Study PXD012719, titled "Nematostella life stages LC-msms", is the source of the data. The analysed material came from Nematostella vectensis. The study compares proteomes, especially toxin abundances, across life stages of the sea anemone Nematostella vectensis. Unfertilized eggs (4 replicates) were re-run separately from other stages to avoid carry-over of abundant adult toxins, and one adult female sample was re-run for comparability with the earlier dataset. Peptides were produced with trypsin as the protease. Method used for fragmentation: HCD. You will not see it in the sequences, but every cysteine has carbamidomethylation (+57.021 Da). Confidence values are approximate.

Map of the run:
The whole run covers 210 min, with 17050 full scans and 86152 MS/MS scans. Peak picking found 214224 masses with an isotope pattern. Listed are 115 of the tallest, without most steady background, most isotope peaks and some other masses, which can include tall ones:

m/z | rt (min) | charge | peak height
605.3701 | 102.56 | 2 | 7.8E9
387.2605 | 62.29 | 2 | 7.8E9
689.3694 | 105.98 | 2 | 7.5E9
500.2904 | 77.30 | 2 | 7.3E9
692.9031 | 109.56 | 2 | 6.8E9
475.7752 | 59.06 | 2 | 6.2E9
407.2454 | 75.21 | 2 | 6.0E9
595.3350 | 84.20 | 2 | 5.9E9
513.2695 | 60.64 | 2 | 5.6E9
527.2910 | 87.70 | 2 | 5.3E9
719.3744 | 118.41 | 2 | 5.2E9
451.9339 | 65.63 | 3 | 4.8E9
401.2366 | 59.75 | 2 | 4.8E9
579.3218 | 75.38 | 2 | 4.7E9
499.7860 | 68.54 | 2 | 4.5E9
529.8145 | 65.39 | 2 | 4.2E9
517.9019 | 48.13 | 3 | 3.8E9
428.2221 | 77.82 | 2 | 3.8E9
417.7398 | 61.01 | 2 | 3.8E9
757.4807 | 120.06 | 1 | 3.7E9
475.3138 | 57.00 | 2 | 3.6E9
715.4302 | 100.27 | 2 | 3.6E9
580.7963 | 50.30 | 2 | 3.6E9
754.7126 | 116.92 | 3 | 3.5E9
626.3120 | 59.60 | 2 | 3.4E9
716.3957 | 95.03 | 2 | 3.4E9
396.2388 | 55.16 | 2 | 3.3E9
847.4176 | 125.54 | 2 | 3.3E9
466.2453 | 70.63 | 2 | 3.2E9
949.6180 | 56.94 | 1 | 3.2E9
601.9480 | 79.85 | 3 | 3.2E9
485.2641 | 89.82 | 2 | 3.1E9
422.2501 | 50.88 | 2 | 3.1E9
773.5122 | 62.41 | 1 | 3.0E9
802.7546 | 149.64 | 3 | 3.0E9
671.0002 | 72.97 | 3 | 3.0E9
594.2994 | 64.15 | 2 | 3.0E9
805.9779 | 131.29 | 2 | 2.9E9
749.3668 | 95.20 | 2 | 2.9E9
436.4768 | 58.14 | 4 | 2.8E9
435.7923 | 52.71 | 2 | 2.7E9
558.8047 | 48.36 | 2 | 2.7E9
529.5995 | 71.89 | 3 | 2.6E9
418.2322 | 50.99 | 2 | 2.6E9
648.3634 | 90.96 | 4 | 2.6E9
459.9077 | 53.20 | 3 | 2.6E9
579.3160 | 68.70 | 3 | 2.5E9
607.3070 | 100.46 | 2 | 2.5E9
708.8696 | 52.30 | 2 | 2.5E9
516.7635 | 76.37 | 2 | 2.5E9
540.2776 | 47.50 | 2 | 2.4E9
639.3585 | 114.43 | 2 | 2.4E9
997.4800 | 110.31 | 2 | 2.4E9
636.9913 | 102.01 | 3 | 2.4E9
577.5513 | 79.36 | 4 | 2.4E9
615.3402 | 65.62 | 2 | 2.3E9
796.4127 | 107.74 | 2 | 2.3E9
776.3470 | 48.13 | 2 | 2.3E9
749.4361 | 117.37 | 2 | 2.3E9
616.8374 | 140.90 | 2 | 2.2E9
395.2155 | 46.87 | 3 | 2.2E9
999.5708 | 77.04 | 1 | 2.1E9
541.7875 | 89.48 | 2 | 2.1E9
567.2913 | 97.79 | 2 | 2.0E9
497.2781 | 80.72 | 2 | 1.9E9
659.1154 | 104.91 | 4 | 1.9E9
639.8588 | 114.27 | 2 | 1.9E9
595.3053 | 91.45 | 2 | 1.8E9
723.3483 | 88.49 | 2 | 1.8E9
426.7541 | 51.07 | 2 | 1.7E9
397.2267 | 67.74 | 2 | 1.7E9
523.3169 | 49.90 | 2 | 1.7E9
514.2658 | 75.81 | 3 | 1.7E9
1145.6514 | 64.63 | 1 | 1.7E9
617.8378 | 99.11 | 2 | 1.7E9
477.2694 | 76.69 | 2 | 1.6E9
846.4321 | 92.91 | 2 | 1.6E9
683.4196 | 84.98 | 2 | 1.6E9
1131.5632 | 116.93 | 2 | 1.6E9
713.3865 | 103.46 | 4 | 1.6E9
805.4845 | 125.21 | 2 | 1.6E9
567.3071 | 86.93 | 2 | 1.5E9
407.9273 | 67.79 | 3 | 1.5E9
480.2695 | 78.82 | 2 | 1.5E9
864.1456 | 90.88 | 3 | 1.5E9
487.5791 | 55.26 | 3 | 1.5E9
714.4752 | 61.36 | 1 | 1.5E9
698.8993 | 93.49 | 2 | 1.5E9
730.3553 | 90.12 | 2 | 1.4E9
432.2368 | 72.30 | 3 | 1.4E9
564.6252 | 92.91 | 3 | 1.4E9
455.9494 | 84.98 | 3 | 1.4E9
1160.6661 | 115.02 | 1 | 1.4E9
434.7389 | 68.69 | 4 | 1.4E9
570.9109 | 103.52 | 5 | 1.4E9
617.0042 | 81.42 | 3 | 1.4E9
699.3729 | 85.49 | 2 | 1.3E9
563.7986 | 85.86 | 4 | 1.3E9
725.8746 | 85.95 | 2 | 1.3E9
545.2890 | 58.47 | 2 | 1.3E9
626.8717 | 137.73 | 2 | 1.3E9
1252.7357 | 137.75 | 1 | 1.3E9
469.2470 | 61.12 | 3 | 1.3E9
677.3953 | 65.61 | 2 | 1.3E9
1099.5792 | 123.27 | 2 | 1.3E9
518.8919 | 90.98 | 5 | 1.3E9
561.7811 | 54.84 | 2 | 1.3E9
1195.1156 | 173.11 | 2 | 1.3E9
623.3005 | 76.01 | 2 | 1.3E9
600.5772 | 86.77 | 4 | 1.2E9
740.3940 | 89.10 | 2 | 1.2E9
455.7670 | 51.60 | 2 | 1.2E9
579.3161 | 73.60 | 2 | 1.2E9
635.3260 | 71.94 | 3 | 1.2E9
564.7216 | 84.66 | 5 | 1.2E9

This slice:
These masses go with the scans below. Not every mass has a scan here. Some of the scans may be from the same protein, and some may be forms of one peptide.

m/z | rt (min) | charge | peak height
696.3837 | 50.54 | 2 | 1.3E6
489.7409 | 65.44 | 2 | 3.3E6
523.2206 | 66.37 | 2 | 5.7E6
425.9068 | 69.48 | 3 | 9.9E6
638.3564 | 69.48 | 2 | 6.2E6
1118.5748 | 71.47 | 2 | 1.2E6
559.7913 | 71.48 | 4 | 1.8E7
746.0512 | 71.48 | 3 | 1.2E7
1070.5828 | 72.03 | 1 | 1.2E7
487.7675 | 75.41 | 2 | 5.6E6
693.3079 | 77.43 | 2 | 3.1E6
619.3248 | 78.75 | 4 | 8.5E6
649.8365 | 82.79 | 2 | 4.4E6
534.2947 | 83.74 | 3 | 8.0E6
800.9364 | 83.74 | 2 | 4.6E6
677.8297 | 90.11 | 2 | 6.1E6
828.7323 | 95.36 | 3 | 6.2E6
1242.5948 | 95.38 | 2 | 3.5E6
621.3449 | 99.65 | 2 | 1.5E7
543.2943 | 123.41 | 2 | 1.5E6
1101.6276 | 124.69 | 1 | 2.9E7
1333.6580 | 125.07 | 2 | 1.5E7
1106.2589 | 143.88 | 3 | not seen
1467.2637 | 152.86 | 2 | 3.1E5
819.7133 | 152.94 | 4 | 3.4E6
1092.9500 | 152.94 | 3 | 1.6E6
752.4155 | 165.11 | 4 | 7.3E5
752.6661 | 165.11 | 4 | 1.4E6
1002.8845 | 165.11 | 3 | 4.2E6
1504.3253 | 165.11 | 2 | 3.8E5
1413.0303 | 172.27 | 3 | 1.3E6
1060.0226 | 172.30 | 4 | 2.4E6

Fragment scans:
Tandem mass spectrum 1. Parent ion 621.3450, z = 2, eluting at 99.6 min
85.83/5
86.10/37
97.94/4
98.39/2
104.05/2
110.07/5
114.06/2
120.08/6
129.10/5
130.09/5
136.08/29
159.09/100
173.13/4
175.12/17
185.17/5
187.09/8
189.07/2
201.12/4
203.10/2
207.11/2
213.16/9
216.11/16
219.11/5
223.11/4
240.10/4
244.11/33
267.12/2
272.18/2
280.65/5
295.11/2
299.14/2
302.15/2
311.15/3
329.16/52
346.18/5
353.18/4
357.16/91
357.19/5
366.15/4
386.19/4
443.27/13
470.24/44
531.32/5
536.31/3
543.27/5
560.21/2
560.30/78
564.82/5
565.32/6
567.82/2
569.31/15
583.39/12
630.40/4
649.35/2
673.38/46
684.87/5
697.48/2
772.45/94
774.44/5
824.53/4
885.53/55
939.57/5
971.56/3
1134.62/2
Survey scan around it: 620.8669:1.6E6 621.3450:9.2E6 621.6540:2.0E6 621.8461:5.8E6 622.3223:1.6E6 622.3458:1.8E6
Top hit: [Acetyl]-AGWIVIPCKR, very high, 99%
Labelled peaks:
immonium W: 159.09
y6: 772.45
b3: 357.16
y4: 560.30
y7: 885.53
a3: 329.16
y5: 673.38
b4: 470.24
immonium L/I: 86.10
int GW: 244.11
y1: 175.12
int GW-CO: 216.11
b5: 569.31
y7²⁺: 443.27
int IV: 213.16
y9²⁺ isotope: 565.32
int GWI: 357.19
y4-NH3: 543.27
y9²⁺: 564.82
int IV-CO: 185.17
int PCK: 386.19
y8²⁺: 536.31
b1: 114.06

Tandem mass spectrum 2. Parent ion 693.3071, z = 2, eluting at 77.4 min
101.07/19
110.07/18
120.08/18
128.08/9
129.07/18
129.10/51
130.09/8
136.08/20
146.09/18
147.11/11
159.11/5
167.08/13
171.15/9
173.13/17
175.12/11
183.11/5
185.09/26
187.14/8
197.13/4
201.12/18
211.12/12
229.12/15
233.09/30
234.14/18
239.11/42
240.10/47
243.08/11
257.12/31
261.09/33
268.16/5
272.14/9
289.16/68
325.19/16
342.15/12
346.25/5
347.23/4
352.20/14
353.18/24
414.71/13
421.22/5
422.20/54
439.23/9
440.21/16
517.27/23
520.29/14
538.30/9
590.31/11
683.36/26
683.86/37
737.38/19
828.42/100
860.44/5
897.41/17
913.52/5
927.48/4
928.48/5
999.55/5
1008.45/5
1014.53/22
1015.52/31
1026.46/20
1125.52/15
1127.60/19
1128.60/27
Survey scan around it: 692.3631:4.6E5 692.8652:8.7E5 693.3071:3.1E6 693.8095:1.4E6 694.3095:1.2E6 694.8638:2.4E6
Top hit: EMVECFDQISK, very high, 99%
Labelled peaks:
y1-H2O: 129.10
b2: 261.09
a2: 233.09
y8: 1026.46
y6: 737.38
immonium Q: 101.07
y2: 234.14
immonium F: 120.08
y7: 897.41
y9: 1125.52
b3-H2O: 342.15
y5: 590.31
b2-H2O: 243.08
y1: 147.11
y1-NH3: 130.09
y8-H2O: 1008.45
y3: 347.23

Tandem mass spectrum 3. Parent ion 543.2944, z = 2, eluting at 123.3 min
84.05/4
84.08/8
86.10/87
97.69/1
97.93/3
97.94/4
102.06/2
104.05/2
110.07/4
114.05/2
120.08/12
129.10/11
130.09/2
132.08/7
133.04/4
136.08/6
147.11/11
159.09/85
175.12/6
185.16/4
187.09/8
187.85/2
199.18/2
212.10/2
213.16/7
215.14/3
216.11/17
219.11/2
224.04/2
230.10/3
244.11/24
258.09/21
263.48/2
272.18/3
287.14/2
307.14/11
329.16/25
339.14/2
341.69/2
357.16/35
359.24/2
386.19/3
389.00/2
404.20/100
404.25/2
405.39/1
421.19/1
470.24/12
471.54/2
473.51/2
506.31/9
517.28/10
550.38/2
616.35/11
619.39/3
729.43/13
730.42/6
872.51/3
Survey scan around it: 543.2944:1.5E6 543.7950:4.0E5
Relative to scan 1, the neutral mass is about 156.10 Da lighter. Recurring here: that scan's b1, b3 and b4. Moved by the same mass: scan 1's y4 to 404.20 (y3 here), y5 to 517.28 (y4 here), y6 to 616.35 (y5 here), y7 to 729.43 (y6 here).
Top hit: [Acetyl]-AGWIVIPCK, very high, 99%
Labelled peaks:
y3: 404.20
immonium L/I: 86.10
immonium W: 159.09
b3: 357.16
a3: 329.16
int GW: 244.11
int PC: 258.09
int GW-CO: 216.11
y6: 729.43
b4: 470.24
y1-H2O: 129.10
y5: 616.35
y2: 307.14
y1: 147.11
y4: 517.28
immonium K-NH3: 84.08
int IV: 213.16
immonium C(cam): 133.04
int IV-CO: 185.16
int PC-CO: 230.10
y3-H2O: 386.19
y1-NH3: 130.09
b3-H2O: 339.14
b1: 114.05

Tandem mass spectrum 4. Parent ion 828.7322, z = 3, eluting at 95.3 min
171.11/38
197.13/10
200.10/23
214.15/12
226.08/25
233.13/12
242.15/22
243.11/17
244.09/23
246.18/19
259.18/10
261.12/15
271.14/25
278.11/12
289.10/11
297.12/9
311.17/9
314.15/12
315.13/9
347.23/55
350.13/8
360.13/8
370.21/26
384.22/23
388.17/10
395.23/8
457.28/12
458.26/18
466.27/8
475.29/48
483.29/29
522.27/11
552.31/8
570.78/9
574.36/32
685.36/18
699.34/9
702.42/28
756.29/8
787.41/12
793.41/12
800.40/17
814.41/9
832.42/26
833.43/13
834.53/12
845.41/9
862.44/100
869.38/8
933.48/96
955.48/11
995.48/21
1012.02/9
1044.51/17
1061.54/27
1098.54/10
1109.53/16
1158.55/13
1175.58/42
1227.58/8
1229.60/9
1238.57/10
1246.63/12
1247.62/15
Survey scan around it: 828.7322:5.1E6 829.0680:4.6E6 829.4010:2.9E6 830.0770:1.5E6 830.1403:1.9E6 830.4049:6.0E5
Top hit: VAAQLSDFYNEANQACQVQTVK, very high, 99%
Labelled peaks:
y7: 862.44
y8: 933.48
y3: 347.23
y4: 475.29
y10: 1175.58
b2: 171.11
y5: 574.36
b5: 483.29
y6: 702.42
y9: 1061.54
b4: 370.21
b8: 832.42
int NE-H2O: 226.08
int AAQ: 271.14
int NE: 244.09
int AAQL: 384.22
int AQ: 200.10
b3: 242.15
b9: 995.48
y2: 246.18
y4-NH3: 458.26
b7: 685.36
int NQ: 243.11
y9-NH3: 1044.51
b10: 1109.53
y10-NH3: 1158.55
y11: 1246.63
y4-H2O: 457.28
int ANQ: 314.15
int YN: 278.11
a3: 214.15
int CQ: 289.10
y9-H2O²⁺: 522.27
b11: 1238.57
int CQV: 388.17
int NEA-H2O: 297.12
y11-NH3: 1229.60
int NEA: 315.13
b8-H2O: 814.41
y7-NH3: 845.41
b5-NH3: 466.27
int SDF: 350.13
int QAC: 360.13
b6-H2O: 552.31

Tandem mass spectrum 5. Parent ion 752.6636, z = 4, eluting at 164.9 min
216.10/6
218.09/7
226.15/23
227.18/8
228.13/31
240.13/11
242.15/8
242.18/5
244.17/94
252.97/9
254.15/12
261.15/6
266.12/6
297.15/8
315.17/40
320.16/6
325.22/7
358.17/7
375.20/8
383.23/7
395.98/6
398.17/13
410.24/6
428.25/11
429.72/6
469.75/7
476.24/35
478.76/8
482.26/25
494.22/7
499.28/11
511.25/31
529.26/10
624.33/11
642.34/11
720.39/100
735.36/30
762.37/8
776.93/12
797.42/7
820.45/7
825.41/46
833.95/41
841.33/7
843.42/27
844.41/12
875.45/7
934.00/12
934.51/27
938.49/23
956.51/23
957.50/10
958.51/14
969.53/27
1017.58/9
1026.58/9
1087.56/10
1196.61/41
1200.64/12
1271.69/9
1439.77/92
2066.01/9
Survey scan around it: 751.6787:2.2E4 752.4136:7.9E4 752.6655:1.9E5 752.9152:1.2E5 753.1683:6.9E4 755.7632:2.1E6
Top hit: EGTQLINSILASLNLPAAIEDLSGDKVPK isolated at M+1, very high, 99%
Labelled peaks:
y14²⁺: 720.39
y2: 244.17
y14: 1439.77
b8-H2O: 825.41
y16²⁺: 833.95
int INS: 315.17
int IN: 228.13
b5-H2O: 511.25
b8: 843.42
y18²⁺ isotope: 934.51
y19²⁺: 969.53
int PAAIE: 482.26
b9: 956.51
b9-H2O: 938.49
y2-H2O: 226.15
y9: 958.51
b4-H2O: 398.17
y18²⁺: 934.00
y11: 1200.64
y15²⁺: 776.93
int PAA: 240.13
b6: 642.34
int LINS: 428.25
b6-H2O: 624.33
y10: 1087.56
b5: 529.26
y12: 1271.69
int LI: 227.18
int INS-H2O: 297.15
int QL: 242.15
y3-H2O: 325.22

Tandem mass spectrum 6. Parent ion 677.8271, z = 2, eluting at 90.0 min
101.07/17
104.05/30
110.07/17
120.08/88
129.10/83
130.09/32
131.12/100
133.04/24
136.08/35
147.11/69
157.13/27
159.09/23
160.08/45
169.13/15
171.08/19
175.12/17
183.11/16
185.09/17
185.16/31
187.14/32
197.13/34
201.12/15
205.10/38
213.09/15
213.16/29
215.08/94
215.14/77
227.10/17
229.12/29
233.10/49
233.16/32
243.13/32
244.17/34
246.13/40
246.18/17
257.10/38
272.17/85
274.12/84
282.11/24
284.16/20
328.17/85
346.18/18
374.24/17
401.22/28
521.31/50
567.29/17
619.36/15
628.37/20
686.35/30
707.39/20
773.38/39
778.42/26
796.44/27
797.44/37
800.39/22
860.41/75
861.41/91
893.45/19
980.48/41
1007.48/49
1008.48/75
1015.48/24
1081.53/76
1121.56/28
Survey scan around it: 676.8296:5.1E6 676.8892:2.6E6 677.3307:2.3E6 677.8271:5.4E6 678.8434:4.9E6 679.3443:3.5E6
Top hit: LCTSDAWFQVK, very high, 99%
Labelled peaks:
immonium F: 120.08
b2: 274.12
y1-H2O: 129.10
y9: 1081.53
y1: 147.11
y4: 521.31
y8: 980.48
a2: 246.13
y1-NH3: 130.09
y6: 778.42
immonium C(cam): 133.04
immonium W: 159.09
y5: 707.39
y7: 893.45
y3: 374.24
immonium Q: 101.07
y2: 246.18

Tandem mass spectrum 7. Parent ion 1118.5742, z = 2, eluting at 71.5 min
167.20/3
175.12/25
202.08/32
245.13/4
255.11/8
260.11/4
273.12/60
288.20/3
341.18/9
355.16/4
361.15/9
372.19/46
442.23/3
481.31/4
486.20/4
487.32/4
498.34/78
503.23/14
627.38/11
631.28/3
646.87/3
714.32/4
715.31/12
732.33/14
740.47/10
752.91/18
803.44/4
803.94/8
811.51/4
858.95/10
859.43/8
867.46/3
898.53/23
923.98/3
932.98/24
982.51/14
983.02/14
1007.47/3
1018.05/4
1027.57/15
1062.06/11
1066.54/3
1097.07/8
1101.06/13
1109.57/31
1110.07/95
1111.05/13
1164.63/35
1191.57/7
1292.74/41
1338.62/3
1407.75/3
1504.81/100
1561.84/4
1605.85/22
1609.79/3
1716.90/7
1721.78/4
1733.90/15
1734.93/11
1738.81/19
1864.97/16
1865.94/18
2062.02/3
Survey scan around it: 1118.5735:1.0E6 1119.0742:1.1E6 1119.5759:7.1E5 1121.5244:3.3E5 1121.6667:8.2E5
Top hit: NSAVMQTPDKHESALEPLLR, very high, 99%
Labelled peaks:
y13: 1504.81
precursor-NH3²⁺: 1110.07
y4: 498.34
b3: 273.12
b4: 372.19
y11: 1292.74
y10: 1164.63
b2: 202.08
precursor-H2O²⁺: 1109.57
y1: 175.12
y16²⁺: 932.98
y8: 898.53
y14: 1605.85
b16: 1738.81
y13²⁺: 752.91
y16: 1864.97
y15: 1733.90
y9: 1027.57
y17²⁺: 982.51
b5: 503.23
b7: 732.33
b7-NH3: 715.31
y5: 627.38
y6: 740.47
y15-NH3²⁺: 858.95
int PDK: 341.18
int MQT: 361.15
b3-H2O: 255.11
y15-NH3: 1716.90
b11-H2O: 1191.57
a3: 245.13
y7: 811.51
b7-H2O: 714.32
y18²⁺: 1018.05
b4-NH3: 355.16
int MQ: 260.11
y14²⁺: 803.44
y4-NH3: 481.31
b16-NH3: 1721.78
b5-NH3: 486.20
y11²⁺: 646.87
y2: 288.20
int TPDK: 442.23
b19: 2062.02
b12: 1338.62
y15²⁺: 867.46
y16-H2O²⁺: 923.98
b6: 631.28
y12: 1407.75

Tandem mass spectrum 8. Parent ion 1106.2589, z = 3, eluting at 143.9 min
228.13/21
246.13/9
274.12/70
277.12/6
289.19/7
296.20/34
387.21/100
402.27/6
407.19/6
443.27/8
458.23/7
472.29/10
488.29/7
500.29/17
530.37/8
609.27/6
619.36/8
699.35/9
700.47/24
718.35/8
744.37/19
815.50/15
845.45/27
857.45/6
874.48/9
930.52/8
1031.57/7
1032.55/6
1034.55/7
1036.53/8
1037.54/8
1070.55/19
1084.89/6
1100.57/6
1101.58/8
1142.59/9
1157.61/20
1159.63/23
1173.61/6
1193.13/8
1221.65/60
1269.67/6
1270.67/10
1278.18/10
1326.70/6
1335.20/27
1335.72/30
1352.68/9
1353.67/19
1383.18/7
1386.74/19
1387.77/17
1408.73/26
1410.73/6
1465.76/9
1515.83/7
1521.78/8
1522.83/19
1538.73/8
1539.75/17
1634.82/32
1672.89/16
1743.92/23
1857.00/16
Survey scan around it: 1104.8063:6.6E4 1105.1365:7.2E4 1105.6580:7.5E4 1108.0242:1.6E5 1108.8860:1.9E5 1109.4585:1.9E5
Top hit: LCLLFNIGALESQIASAQNLQTDDGLKLAAK isolated at M+1, very high, 99%
Labelled peaks:
b3: 387.21
b2: 274.12
y24²⁺: 1221.65
y26²⁺: 1335.20
y27²⁺: 1408.73
y7: 700.47
y17: 1743.92
y11: 1159.63
int NI: 228.13
y22²⁺: 1157.61
b6-NH3: 744.37
y13: 1386.74
b4: 500.29
y18: 1857.00
y16: 1672.89
y8: 815.50
a4: 472.29
y25²⁺: 1278.18
b7: 874.48
a2: 246.13
y11-NH3: 1142.59
y5: 530.37
y20²⁺: 1036.53
y9: 930.52
y23²⁺: 1193.13
int LLFN: 488.29
y10: 1031.57
y3: 289.19
int LESQ: 458.23
y25-NH3²⁺: 1269.67
y26-NH3²⁺: 1326.70
y4: 402.27
b7-NH3: 857.45

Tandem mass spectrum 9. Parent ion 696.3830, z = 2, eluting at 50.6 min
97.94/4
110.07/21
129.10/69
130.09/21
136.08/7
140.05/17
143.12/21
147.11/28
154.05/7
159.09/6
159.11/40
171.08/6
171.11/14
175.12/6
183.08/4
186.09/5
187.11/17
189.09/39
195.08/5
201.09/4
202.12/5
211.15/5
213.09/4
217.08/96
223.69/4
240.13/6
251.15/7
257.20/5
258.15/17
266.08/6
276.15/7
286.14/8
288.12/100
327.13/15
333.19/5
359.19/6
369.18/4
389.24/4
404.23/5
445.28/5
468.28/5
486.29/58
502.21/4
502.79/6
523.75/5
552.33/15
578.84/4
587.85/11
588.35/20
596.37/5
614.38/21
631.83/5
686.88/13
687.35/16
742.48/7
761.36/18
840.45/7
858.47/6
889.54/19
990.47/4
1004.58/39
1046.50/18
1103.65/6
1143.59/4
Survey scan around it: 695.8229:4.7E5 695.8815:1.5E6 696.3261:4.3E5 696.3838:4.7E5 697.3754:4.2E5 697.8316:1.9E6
Top hit: SEAVDFKKPLEK isolated at M+1, very high, 99%
Labelled peaks:
b3: 288.12
b2: 217.08
y1-H2O: 129.10
y4: 486.29
a2: 189.09
y8: 1004.58
y1: 147.11
y1-NH3: 130.09
y5: 614.38
int AV-CO: 143.12
y10²⁺ isotope: 588.35
y7: 889.54
y2-H2O: 258.15
y9²⁺: 552.33
int AV: 171.11
precursor-H2O²⁺: 686.88
y10²⁺: 587.85
int AVD: 286.14
y2: 276.15
y6: 742.48
y8²⁺: 502.79
y9: 1103.65
int KK: 257.20
int PL: 211.15
y4-H2O: 468.28
y5-H2O: 596.37
y7²⁺: 445.28
y10-H2O²⁺: 578.84
int EA: 201.09
y3: 389.24
b4-H2O: 369.18
int EA-H2O: 183.08
b5: 502.21

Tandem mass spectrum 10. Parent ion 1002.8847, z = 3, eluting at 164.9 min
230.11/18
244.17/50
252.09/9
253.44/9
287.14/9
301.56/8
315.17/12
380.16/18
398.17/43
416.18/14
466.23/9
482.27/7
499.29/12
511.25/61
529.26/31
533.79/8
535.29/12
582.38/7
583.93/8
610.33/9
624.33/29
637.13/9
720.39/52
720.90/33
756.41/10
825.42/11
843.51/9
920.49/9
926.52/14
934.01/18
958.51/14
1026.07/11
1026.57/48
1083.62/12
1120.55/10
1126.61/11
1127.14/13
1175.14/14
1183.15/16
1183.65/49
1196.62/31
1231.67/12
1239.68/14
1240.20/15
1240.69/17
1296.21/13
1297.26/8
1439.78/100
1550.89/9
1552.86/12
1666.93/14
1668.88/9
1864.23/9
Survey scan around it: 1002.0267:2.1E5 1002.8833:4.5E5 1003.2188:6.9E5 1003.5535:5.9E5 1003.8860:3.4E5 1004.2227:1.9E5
Top hit: EGTQLINSILASLNLPAAIEDLSGDKVPK, high, 90%
Labelled peaks:
y14: 1439.78
b5-H2O: 511.25
y14²⁺: 720.39
y2: 244.17
b4-H2O: 398.17
b5: 529.26
b6-H2O: 624.33
y18²⁺: 934.01
int TQ: 230.11
y23²⁺: 1183.15
y9: 958.51
y24²⁺: 1239.68
b4: 416.18
y16: 1666.93
int INS: 315.17
y15: 1552.86
b8-H2O: 825.42
y20²⁺: 1026.07
y8: 843.51
int GTQ: 287.14

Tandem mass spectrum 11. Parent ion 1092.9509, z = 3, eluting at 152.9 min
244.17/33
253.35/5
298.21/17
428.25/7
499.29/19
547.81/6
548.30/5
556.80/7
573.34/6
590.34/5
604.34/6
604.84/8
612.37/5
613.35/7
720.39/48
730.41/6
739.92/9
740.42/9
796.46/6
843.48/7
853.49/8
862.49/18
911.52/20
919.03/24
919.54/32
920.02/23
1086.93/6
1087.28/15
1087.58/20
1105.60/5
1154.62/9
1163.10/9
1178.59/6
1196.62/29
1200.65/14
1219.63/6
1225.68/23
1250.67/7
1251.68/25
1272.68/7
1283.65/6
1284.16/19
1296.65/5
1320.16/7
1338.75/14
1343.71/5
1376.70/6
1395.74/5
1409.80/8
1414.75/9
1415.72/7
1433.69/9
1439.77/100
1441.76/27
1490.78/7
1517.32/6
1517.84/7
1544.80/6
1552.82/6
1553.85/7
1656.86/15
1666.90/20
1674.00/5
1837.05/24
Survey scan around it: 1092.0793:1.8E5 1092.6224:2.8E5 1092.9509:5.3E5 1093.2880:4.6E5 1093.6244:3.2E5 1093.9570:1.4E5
Top hit: LREGTQLINSILASLNLPAAIEDLSGDKVPK isolated at M+1, high, 90%
Labelled peaks:
y14: 1439.77
y14²⁺: 720.39
y2: 244.17
b17²⁺ isotope: 919.54
b17²⁺: 919.03
b17: 1837.05
b11: 1225.68
y10: 1087.58
b8: 911.52
y16: 1666.90
b16²⁺: 862.49
int ILA: 298.21
precursor-NH3³⁺ isotope: 1087.28
b12: 1338.75
y11: 1200.65
b14-NH3²⁺: 740.42
b14-H2O²⁺: 739.92
b16-H2O²⁺: 853.49
b13: 1409.80
b11-NH3²⁺: 604.84
b11²⁺: 613.35
b10²⁺: 556.80
y8: 843.48
int LINS: 428.25
y7: 730.41
b10-H2O²⁺: 547.81
b11-H2O²⁺: 604.34
precursor-NH3³⁺: 1086.93
b15-H2O²⁺: 796.46
b10-NH3²⁺: 548.30

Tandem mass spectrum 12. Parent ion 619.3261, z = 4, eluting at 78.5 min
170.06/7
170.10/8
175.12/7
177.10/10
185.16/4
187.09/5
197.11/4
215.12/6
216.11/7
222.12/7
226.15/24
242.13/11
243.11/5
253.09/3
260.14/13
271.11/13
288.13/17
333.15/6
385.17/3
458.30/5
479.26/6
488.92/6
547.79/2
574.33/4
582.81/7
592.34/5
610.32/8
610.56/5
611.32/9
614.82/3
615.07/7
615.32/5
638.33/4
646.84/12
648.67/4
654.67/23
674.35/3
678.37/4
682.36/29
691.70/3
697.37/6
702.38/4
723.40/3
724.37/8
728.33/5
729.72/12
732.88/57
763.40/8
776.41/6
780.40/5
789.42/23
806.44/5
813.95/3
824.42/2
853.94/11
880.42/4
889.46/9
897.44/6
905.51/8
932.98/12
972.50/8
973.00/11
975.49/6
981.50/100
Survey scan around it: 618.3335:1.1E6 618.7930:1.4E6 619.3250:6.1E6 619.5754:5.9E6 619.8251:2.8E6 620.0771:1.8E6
Top hit: WTPKPSAELTAQLRDEANKYR, very high, 99%
Labelled peaks:
y17²⁺: 981.50
y12²⁺: 732.88
y11²⁺: 682.36
int PK: 226.15
y13²⁺: 789.42
y17³⁺: 654.67
b2: 288.13
a2: 260.14
y19³⁺: 729.72
y16²⁺: 932.98
y10²⁺: 646.84
y17-NH3²⁺: 973.00
y14²⁺: 853.94
y15²⁺: 889.46
y12-NH3²⁺: 724.37
int PKPSAE: 610.32
y17-H2O²⁺: 972.50
y20³⁺: 763.40
y1: 175.12
y9²⁺: 582.81
precursor-NH3⁴⁺: 615.07
y12³⁺: 488.92
b8: 897.44
b6: 697.37
y6: 780.40
precursor-NH3⁴⁺ isotope: 615.32
b8-NH3: 880.42
y10-NH3²⁺: 638.33
precursor-H2O⁴⁺: 614.82
int PSAE: 385.17

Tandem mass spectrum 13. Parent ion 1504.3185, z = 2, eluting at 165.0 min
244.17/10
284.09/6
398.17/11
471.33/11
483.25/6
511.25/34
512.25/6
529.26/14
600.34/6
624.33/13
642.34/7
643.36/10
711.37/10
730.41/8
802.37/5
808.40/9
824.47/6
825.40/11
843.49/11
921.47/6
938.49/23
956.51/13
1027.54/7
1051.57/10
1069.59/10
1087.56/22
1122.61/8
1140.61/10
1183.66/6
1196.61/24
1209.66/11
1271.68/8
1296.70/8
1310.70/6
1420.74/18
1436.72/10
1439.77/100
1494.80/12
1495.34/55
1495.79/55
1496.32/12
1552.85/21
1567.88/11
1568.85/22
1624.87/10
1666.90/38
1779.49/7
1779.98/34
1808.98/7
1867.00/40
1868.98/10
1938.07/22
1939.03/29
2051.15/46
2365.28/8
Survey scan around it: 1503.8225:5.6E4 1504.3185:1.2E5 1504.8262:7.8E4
Top hit: EGTQLINSILASLNLPAAIEDLSGDKVPK isolated at M+1, very high, 99%
Labelled peaks:
y14: 1439.77
y20: 2051.15
y18: 1867.00
y16: 1666.90
y17: 1779.98
b5-H2O: 511.25
b9-H2O: 938.49
y10: 1087.56
y19: 1938.07
y15: 1552.85
b5: 529.26
b6-H2O: 624.33
b9: 956.51
precursor-H2O²⁺: 1494.80
b8-H2O: 825.40
b4-H2O: 398.17
b15: 1567.88
y4: 471.33
y8: 843.49
b12-H2O: 1209.66
b11: 1140.61
y2: 244.17
b10-H2O: 1051.57
b10: 1069.59
y7: 730.41
y12: 1271.68
b11-H2O: 1122.61
y23: 2365.28
b6: 642.34

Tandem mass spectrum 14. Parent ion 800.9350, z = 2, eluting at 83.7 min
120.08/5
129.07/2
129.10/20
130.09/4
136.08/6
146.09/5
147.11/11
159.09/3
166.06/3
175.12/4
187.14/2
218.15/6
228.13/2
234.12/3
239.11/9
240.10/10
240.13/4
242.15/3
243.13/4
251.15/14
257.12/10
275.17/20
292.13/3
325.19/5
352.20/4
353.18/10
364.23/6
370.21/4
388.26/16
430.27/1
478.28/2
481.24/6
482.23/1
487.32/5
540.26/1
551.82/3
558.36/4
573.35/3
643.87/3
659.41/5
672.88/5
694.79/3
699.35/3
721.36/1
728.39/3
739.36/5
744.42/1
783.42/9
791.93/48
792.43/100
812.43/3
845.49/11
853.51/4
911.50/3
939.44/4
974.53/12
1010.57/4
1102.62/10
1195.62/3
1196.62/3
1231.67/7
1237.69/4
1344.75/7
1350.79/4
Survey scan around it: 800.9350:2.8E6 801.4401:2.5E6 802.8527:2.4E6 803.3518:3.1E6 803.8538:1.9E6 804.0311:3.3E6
Top hit: QQLEKEWTAVLGAK, very high, 99%
Labelled peaks:
precursor-NH3²⁺: 792.43
precursor-H2O²⁺: 791.93
y3: 275.17
y1-H2O: 129.10
y4: 388.26
y9: 974.53
y8: 845.49
y1: 147.11
b3-NH3: 353.18
y10: 1102.62
b2: 257.12
b2-NH3: 240.10
b2-H2O: 239.11
y11: 1231.67
y12: 1344.75
b4-H2O: 481.24
y2: 218.15
b6-NH3: 739.36
y7: 659.41
y12²⁺: 672.88
y5: 487.32
int LE: 243.13
y1-NH3: 130.09
b3-H2O: 352.20
y6: 558.36
b3: 370.21
y10²⁺: 551.82
b10-H2O isotope: 1196.62
y13-NH3²⁺: 728.39
b10-H2O: 1195.62
int QL: 242.15
immonium W: 159.09
int GA: 129.07
b4-NH3: 482.23

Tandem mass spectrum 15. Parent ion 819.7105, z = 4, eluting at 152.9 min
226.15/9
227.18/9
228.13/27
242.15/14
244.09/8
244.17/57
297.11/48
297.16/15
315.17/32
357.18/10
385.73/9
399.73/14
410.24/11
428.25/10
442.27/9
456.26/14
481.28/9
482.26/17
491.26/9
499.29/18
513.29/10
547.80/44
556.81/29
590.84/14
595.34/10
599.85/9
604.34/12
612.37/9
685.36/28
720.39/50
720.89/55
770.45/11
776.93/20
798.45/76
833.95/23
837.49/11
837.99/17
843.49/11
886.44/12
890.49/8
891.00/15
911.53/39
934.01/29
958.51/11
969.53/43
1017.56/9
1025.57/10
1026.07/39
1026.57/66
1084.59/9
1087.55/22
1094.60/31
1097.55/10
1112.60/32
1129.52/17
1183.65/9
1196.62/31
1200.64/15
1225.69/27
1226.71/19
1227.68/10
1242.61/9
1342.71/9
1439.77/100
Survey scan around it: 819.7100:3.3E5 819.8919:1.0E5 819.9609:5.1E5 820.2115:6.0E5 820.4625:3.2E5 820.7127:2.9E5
Compared with scan 10, this peptide measures about 269.18 Da heavier. Recurring here: scan 10's y2, y8, y9, y14, y14²⁺, y18²⁺ and y20²⁺. Moved by the same mass: that scan's b4 to 685.36 (b6 here), b5 to 798.45 (b7 here).
Top hit: LREGTQLINSILASLNLPAAIEDLSGDKVPK, very high, 99%
Labelled peaks:
y14: 1439.77
b7: 798.45
y20²⁺ isotope: 1026.57
y2: 244.17
y14²⁺ isotope: 720.89
y14²⁺: 720.39
b10-H2O²⁺: 547.80
y19²⁺: 969.53
y20²⁺: 1026.07
b8: 911.53
b10: 1112.60
int INS: 315.17
b10-H2O: 1094.60
y18²⁺: 934.01
b10²⁺: 556.81
b6: 685.36
b11: 1225.69
int IN: 228.13
y16²⁺: 833.95
y10: 1087.55
y15²⁺: 776.93
int PAAIE: 482.26
y17²⁺ isotope: 891.00
y11: 1200.64
int INS-H2O: 297.16
b4: 456.26
int QL: 242.15
b7²⁺: 399.73
b11-H2O²⁺: 604.34
y9: 958.51
y8: 843.49
a7: 770.45
b9²⁺: 513.29
b9: 1025.57
int LINS: 428.25
y20-NH3²⁺: 1017.56
int LI: 227.18
y2-H2O: 226.15
y13: 1342.71
y17²⁺: 890.49

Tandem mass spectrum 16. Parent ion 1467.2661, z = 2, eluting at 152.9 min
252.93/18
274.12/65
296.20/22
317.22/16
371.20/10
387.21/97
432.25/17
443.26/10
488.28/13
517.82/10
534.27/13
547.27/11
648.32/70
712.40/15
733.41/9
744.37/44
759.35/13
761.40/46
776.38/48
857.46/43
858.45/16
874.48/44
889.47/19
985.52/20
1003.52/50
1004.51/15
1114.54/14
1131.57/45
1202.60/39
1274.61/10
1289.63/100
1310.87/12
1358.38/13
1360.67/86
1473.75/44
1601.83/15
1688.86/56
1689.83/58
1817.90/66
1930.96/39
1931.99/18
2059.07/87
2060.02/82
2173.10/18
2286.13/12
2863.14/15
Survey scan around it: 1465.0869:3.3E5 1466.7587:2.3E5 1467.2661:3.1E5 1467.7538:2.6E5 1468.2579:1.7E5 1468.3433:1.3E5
Top hit: LCLLFNIGALESQIASAQNLQTDDGLK isolated at M+1, very high, 98%
Labelled peaks:
y12: 1289.63
b3: 387.21
y13: 1360.67
y6: 648.32
y17: 1817.90
b2: 274.12
y16: 1688.86
y9: 1003.52
y7: 776.38
b6: 761.40
y10: 1131.57
b7: 874.48
y14: 1473.75
b6-NH3: 744.37
b7-NH3: 857.46
y11: 1202.60
y18: 1930.96
b9-NH3: 985.52
y8: 889.47
y4: 432.25
y3: 317.22
y15: 1601.83
y10-NH3: 1114.54
int CLLF: 534.27
y7-NH3: 759.35
y22: 2286.13
y5: 547.27
a6: 733.41

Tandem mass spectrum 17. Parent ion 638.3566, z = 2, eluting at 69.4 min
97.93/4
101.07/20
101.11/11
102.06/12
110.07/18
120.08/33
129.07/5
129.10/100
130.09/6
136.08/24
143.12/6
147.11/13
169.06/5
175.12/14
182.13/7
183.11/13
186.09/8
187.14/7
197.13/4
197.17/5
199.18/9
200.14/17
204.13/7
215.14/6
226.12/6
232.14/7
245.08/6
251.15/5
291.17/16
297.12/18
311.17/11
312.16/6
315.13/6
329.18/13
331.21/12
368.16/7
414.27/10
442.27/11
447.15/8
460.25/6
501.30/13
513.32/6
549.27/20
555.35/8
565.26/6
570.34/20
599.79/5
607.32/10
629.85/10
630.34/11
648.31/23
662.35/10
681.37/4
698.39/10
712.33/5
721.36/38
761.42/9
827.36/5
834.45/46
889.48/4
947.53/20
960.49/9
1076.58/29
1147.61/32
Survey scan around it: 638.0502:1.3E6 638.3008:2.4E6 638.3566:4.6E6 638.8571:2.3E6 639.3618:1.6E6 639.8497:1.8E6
Top hit: KAEIINFEVGR, very high, 99%
Labelled peaks:
y7: 834.45
y6: 721.36
immonium F: 120.08
y10: 1147.61
y9: 1076.58
y8: 947.53
b2: 200.14
y1: 175.12
b2-NH3: 183.11
b3: 329.18
immonium E: 102.06
y3: 331.21
b4: 442.27
b3-H2O: 311.17
a1: 101.11
precursor-NH3²⁺ isotope: 630.34
precursor-NH3²⁺: 629.85
y5: 607.32
a4: 414.27
b5: 555.35
y2: 232.14
b2-H2O: 182.13
y4: 460.25
b3-NH3: 312.16

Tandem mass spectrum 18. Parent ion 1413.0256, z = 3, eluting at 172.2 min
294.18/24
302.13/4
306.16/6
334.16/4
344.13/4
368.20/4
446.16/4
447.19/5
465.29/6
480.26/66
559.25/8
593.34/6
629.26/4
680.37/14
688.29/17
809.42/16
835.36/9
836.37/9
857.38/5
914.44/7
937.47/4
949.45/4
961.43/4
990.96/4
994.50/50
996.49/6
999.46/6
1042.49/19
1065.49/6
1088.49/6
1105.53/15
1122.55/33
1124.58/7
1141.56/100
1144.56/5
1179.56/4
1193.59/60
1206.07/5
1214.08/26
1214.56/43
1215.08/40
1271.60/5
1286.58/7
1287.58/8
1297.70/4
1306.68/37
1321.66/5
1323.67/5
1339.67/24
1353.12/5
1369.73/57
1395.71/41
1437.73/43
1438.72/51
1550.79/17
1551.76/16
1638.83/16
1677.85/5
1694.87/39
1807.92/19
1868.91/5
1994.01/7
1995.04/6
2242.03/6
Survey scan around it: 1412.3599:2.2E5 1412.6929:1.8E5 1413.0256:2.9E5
Top hit: DSVYAQLHQVPTPDMSVEMLNALGSIMLAQGQESIWFK isolated at M+3, low, 55%; alternatively DSVYAQLHQVPTPDMSVEMLN[Deamidated]ALGSIMLAQGQESIWFK isolated at M+2, low, 40%
The 1 Da shift has two readings: isotope or deamidation.
Labelled peaks, taking the likeliest candidate:
b10: 1141.56
y3: 480.26
y10: 1193.59
y8: 994.50
y12: 1437.73
y15: 1694.87
y11: 1306.68
y9: 1122.55
b22²⁺: 1214.08
y2: 294.18
b12: 1339.67
b9: 1042.49
y16: 1807.92
y13: 1550.79
b14: 1551.76
y6: 809.42
y9-NH3: 1105.53
y5: 680.37
b8: 914.44
b20: 2242.03
y4: 593.34
b18²⁺: 999.46
int WF-CO: 306.16
b4-H2O: 447.19
b12-H2O: 1321.66
b17: 1868.91
y15-NH3: 1677.85
y7: 937.47
b18-NH3²⁺: 990.96
int WF: 334.16
int PDM: 344.13
b3: 302.13
int PTPDMS: 629.26

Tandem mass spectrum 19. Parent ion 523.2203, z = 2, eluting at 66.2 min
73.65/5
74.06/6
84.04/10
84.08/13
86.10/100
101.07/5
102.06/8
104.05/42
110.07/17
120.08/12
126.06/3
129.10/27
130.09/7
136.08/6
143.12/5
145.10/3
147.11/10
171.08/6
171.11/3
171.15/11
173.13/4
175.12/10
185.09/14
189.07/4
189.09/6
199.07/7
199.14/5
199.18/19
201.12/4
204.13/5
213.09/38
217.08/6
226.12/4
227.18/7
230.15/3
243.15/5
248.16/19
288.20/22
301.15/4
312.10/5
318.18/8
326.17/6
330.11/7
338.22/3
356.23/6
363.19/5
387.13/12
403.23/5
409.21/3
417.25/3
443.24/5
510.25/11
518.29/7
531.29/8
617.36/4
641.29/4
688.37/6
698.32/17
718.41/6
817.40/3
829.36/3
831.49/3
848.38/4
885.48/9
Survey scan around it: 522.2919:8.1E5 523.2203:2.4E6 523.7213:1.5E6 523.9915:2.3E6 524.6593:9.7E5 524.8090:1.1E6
Top hit: ESMGMFDTK, very high, 99%
Labelled peaks:
immonium M: 104.05
y1-H2O: 129.10
y2: 248.16
y6: 698.32
immonium K-NH3: 84.08
b4-H2O: 387.13
immonium F: 120.08
y4: 510.25
immonium E-H2O: 84.04
y1: 147.11
a1: 102.06
b2-H2O: 199.07
b3-H2O: 330.11
y1-NH3: 130.09
immonium T: 74.06
b2: 217.08
a2: 189.09
y3: 363.19
y5: 641.29
y7: 829.36
y2-H2O: 230.15

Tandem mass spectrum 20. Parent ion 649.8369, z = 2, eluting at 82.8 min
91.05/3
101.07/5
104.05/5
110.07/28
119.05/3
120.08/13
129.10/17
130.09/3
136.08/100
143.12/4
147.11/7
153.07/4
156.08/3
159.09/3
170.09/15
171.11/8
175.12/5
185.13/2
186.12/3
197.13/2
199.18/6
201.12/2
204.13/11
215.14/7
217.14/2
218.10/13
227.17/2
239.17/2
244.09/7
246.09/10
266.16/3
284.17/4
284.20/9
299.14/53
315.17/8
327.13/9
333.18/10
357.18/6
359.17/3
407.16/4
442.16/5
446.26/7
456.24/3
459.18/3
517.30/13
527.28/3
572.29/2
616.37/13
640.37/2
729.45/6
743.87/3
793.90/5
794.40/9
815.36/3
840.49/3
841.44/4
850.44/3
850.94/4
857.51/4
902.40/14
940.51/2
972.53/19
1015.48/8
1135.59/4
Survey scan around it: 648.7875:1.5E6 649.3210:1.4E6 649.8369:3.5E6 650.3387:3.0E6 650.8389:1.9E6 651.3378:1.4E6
Top hit: YYDQLVAIEGK, very high, 99%
Labelled peaks:
immonium Y: 136.08
a2: 299.14
y9: 972.53
y1-H2O: 129.10
y5: 517.30
y6: 616.37
y2: 204.13
y3: 333.18
b2: 327.13
int LVA: 284.20
int VA: 171.11
y3-H2O: 315.17
y1: 147.11
y4: 446.26
int DQ: 244.09
y7: 729.45
int DQL: 357.18
b3: 442.16
immonium Q: 101.07
y8: 857.51
y10: 1135.59
int VA-CO: 143.12
int YDQ: 407.16
y1-NH3: 130.09
y2-H2O: 186.12
y8-NH3: 840.49
int DQLV: 456.24
int AI: 185.13

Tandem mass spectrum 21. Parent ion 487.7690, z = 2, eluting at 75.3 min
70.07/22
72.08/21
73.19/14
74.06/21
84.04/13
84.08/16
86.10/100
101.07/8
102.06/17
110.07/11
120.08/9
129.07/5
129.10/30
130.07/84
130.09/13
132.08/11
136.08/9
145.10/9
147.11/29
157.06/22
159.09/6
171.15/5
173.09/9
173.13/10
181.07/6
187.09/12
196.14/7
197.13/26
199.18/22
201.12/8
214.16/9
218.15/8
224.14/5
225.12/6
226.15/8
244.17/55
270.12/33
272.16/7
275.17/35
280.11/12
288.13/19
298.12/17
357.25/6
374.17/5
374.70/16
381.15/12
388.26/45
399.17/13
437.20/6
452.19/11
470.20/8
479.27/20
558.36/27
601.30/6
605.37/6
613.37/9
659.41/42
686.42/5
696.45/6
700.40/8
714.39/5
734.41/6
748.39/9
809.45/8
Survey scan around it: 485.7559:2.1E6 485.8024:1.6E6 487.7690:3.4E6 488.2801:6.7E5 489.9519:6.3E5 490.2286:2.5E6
Against scan 14, the neutral mass is about 626.33 Da lighter. Recurring here: that scan's y1, y2, y3, y4, y6 and y7.
Top hit: EWTAVLGAK, very high, 99%
Labelled peaks:
immonium L/I: 86.10
y5²⁺: 244.17
y4: 388.26
y7: 659.41
y3: 275.17
y1-H2O: 129.10
y1: 147.11
y6: 558.36
immonium T: 74.06
immonium V: 72.08
a2: 288.13
b2-H2O: 298.12
a1: 102.06
immonium K-NH3: 84.08
b3-H2O: 399.17
y1-NH3: 130.09
immonium E-H2O: 84.04
int TA: 173.09
int TA-CO: 145.10
y2-NH3: 201.12
y2: 218.15
int GA-CO: 101.07
b4-H2O: 470.20
int TAV: 272.16
immonium W: 159.09
int GA: 129.07

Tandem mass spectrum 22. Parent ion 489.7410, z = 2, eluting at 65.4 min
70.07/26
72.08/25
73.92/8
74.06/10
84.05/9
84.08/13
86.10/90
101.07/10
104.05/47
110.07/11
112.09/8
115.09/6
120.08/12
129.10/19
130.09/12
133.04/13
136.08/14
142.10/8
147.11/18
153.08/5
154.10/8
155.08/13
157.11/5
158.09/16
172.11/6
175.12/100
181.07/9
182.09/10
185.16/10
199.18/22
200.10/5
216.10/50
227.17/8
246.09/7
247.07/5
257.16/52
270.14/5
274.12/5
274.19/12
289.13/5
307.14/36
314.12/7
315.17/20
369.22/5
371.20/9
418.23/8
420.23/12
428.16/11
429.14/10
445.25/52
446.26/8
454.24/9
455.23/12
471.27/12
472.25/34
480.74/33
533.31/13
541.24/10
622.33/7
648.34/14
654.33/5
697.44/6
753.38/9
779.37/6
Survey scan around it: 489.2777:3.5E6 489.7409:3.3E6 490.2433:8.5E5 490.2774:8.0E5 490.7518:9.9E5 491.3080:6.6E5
Top hit: QAMDLLCK, very high, 99%
Labelled peaks:
immonium L/I: 86.10
immonium M: 104.05
y2: 307.14
precursor-H2O²⁺: 480.74
y1-H2O: 129.10
y1: 147.11
y5: 648.34
y4: 533.31
immonium K-NH3: 84.08
immonium C(cam): 133.04
y1-NH3: 130.09
y3: 420.23
b4-H2O: 428.16
b2-H2O: 182.09
a1: 101.07
b4-NH3: 429.14
b5-H2O: 541.24
immonium Q-NH3: 84.05
b3-NH3: 314.12
y6: 779.37
a2: 172.11
b6-H2O: 654.33
y2-H2O: 289.13
b2: 200.10

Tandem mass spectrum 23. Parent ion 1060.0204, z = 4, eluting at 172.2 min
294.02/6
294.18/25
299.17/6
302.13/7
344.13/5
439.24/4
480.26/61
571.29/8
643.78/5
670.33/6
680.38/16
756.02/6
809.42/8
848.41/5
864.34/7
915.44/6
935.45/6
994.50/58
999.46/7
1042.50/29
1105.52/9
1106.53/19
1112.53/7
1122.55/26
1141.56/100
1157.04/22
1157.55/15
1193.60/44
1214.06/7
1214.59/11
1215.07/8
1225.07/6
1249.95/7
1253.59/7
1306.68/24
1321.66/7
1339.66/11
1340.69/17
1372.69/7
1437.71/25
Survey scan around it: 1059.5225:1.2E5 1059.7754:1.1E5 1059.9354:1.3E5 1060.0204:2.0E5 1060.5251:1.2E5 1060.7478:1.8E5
Top hit: DSVYAQLHQVPTPDMSVEMLNALGSIMLAQGQESIWFK isolated at M+3, moderate, 75%; alternatively DSVYAQLHQVPTPDMSVEMLN[Deamidated]ALGSIMLAQGQESIWFK isolated at M+2, very low, 15%
The 1 Da shift has two readings: isotope or deamidation.
Labelled peaks, taking the likeliest candidate:
b10: 1141.56
y3: 480.26
y8: 994.50
y10: 1193.60
b9: 1042.50
y9: 1122.55
y12: 1437.71
y2: 294.18
y11: 1306.68
y9-NH3 isotope: 1106.53
y5: 680.38
b12: 1339.66
y9-NH3: 1105.52
y6: 809.42
b10²⁺: 571.29
b3: 302.13
b20-H2O²⁺: 1112.53
b12-H2O: 1321.66
b22²⁺: 1214.06
b18²⁺: 999.46
b12²⁺: 670.33
int LNA: 299.17
int PDM: 344.13

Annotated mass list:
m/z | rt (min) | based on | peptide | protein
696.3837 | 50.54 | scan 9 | SEAVDFKKPLEK isolated at M+1 | BRO1 domain-containing protein (A7RRP2)
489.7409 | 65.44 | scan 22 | QAMDLLCK | BRO1 domain-containing protein (A7RRP2)
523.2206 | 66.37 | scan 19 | ESMGMFDTK | BRO1 domain-containing protein (A7RRP2)
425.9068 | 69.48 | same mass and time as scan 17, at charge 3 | KAEIINFEVGR | BRO1 domain-containing protein (A7RRP2)
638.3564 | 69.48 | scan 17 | KAEIINFEVGR | BRO1 domain-containing protein (A7RRP2)
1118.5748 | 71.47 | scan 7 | NSAVMQTPDKHESALEPLLR | BRO1 domain-containing protein (A7RRP2)
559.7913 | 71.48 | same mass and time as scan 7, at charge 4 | NSAVMQTPDKHESALEPLLR | BRO1 domain-containing protein (A7RRP2)
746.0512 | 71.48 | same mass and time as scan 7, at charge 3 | NSAVMQTPDKHESALEPLLR | BRO1 domain-containing protein (A7RRP2)
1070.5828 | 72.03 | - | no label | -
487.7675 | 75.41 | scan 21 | EWTAVLGAK | BRO1 domain-containing protein (A7RRP2)
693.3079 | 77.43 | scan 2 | EMVECFDQISK | Delta(3,5)-Delta(2,4)-dienoyl-CoA isomerase, mitochondrial (A7SDI6)
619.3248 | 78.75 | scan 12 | WTPKPSAELTAQLRDEANKYR | BRO1 domain-containing protein (A7RRP2)
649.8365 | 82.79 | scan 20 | YYDQLVAIEGK | BRO1 domain-containing protein (A7RRP2)
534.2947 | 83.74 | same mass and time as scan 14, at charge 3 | QQLEKEWTAVLGAK | BRO1 domain-containing protein (A7RRP2)
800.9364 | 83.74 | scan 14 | QQLEKEWTAVLGAK | BRO1 domain-containing protein (A7RRP2)
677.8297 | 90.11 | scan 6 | LCTSDAWFQVK | Delta(3,5)-Delta(2,4)-dienoyl-CoA isomerase, mitochondrial (A7SDI6)
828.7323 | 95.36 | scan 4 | VAAQLSDFYNEANQACQVQTVK | BRO1 domain-containing protein (A7RRP2)
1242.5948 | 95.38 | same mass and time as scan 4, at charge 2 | VAAQLSDFYNEANQACQVQTVK | BRO1 domain-containing protein (A7RRP2)
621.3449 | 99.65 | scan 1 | [Acetyl]-AGWIVIPCKR | BRO1 domain-containing protein (A7RRP2)
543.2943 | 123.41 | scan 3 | [Acetyl]-AGWIVIPCK | BRO1 domain-containing protein (A7RRP2)
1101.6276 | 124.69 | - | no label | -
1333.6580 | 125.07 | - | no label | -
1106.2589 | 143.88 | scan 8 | LCLLFNIGALESQIASAQNLQTDDGLKLAAK isolated at M+1 | BRO1 domain-containing protein (A7RRP2)
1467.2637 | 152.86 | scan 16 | LCLLFNIGALESQIASAQNLQTDDGLK isolated at M+1 | BRO1 domain-containing protein (A7RRP2)
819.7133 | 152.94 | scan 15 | LREGTQLINSILASLNLPAAIEDLSGDKVPK | BRO1 domain-containing protein (A7RRP2)
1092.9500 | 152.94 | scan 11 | LREGTQLINSILASLNLPAAIEDLSGDKVPK isolated at M+1 | BRO1 domain-containing protein (A7RRP2)
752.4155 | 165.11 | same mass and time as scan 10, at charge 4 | EGTQLINSILASLNLPAAIEDLSGDKVPK | BRO1 domain-containing protein (A7RRP2)
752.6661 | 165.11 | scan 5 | EGTQLINSILASLNLPAAIEDLSGDKVPK isolated at M+1 | BRO1 domain-containing protein (A7RRP2)
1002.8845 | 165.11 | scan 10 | EGTQLINSILASLNLPAAIEDLSGDKVPK | BRO1 domain-containing protein (A7RRP2)
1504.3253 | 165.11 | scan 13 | EGTQLINSILASLNLPAAIEDLSGDKVPK isolated at M+1 | BRO1 domain-containing protein (A7RRP2)
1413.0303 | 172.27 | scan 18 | DSVYAQLHQVPTPDMSVEMLNALGSIMLAQGQESIWFK isolated at M+3 (uncertain) | BRO1 domain-containing protein (A7RRP2)
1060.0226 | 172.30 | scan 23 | DSVYAQLHQVPTPDMSVEMLNALGSIMLAQGQESIWFK isolated at M+3 (uncertain) | BRO1 domain-containing protein (A7RRP2)

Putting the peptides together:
- Scans 1, 3, 4, 5, 7, 8, 9, 10, 11, 12, 13, 14, 15, 16, 17, 18, 19, 20, 21, 22 and 23: 17 peptides of BRO1 domain-containing protein (NEMVEDRAFT_v1g181204, A7RRP2). These scans cover residues 2-23, 49-79, 118-148, 162-199, 213-248, 290-298, 374-415, 476-496 and 518-525 of its 851 residues.
- Scans 2 and 6: 2 peptides of Delta(3,5)-Delta(2,4)-dienoyl-CoA isomerase, mitochondrial (NEMVEDRAFT_v1g114223, A7SDI6). These scans cover residues 42-52 and 142-152 of its 281 residues.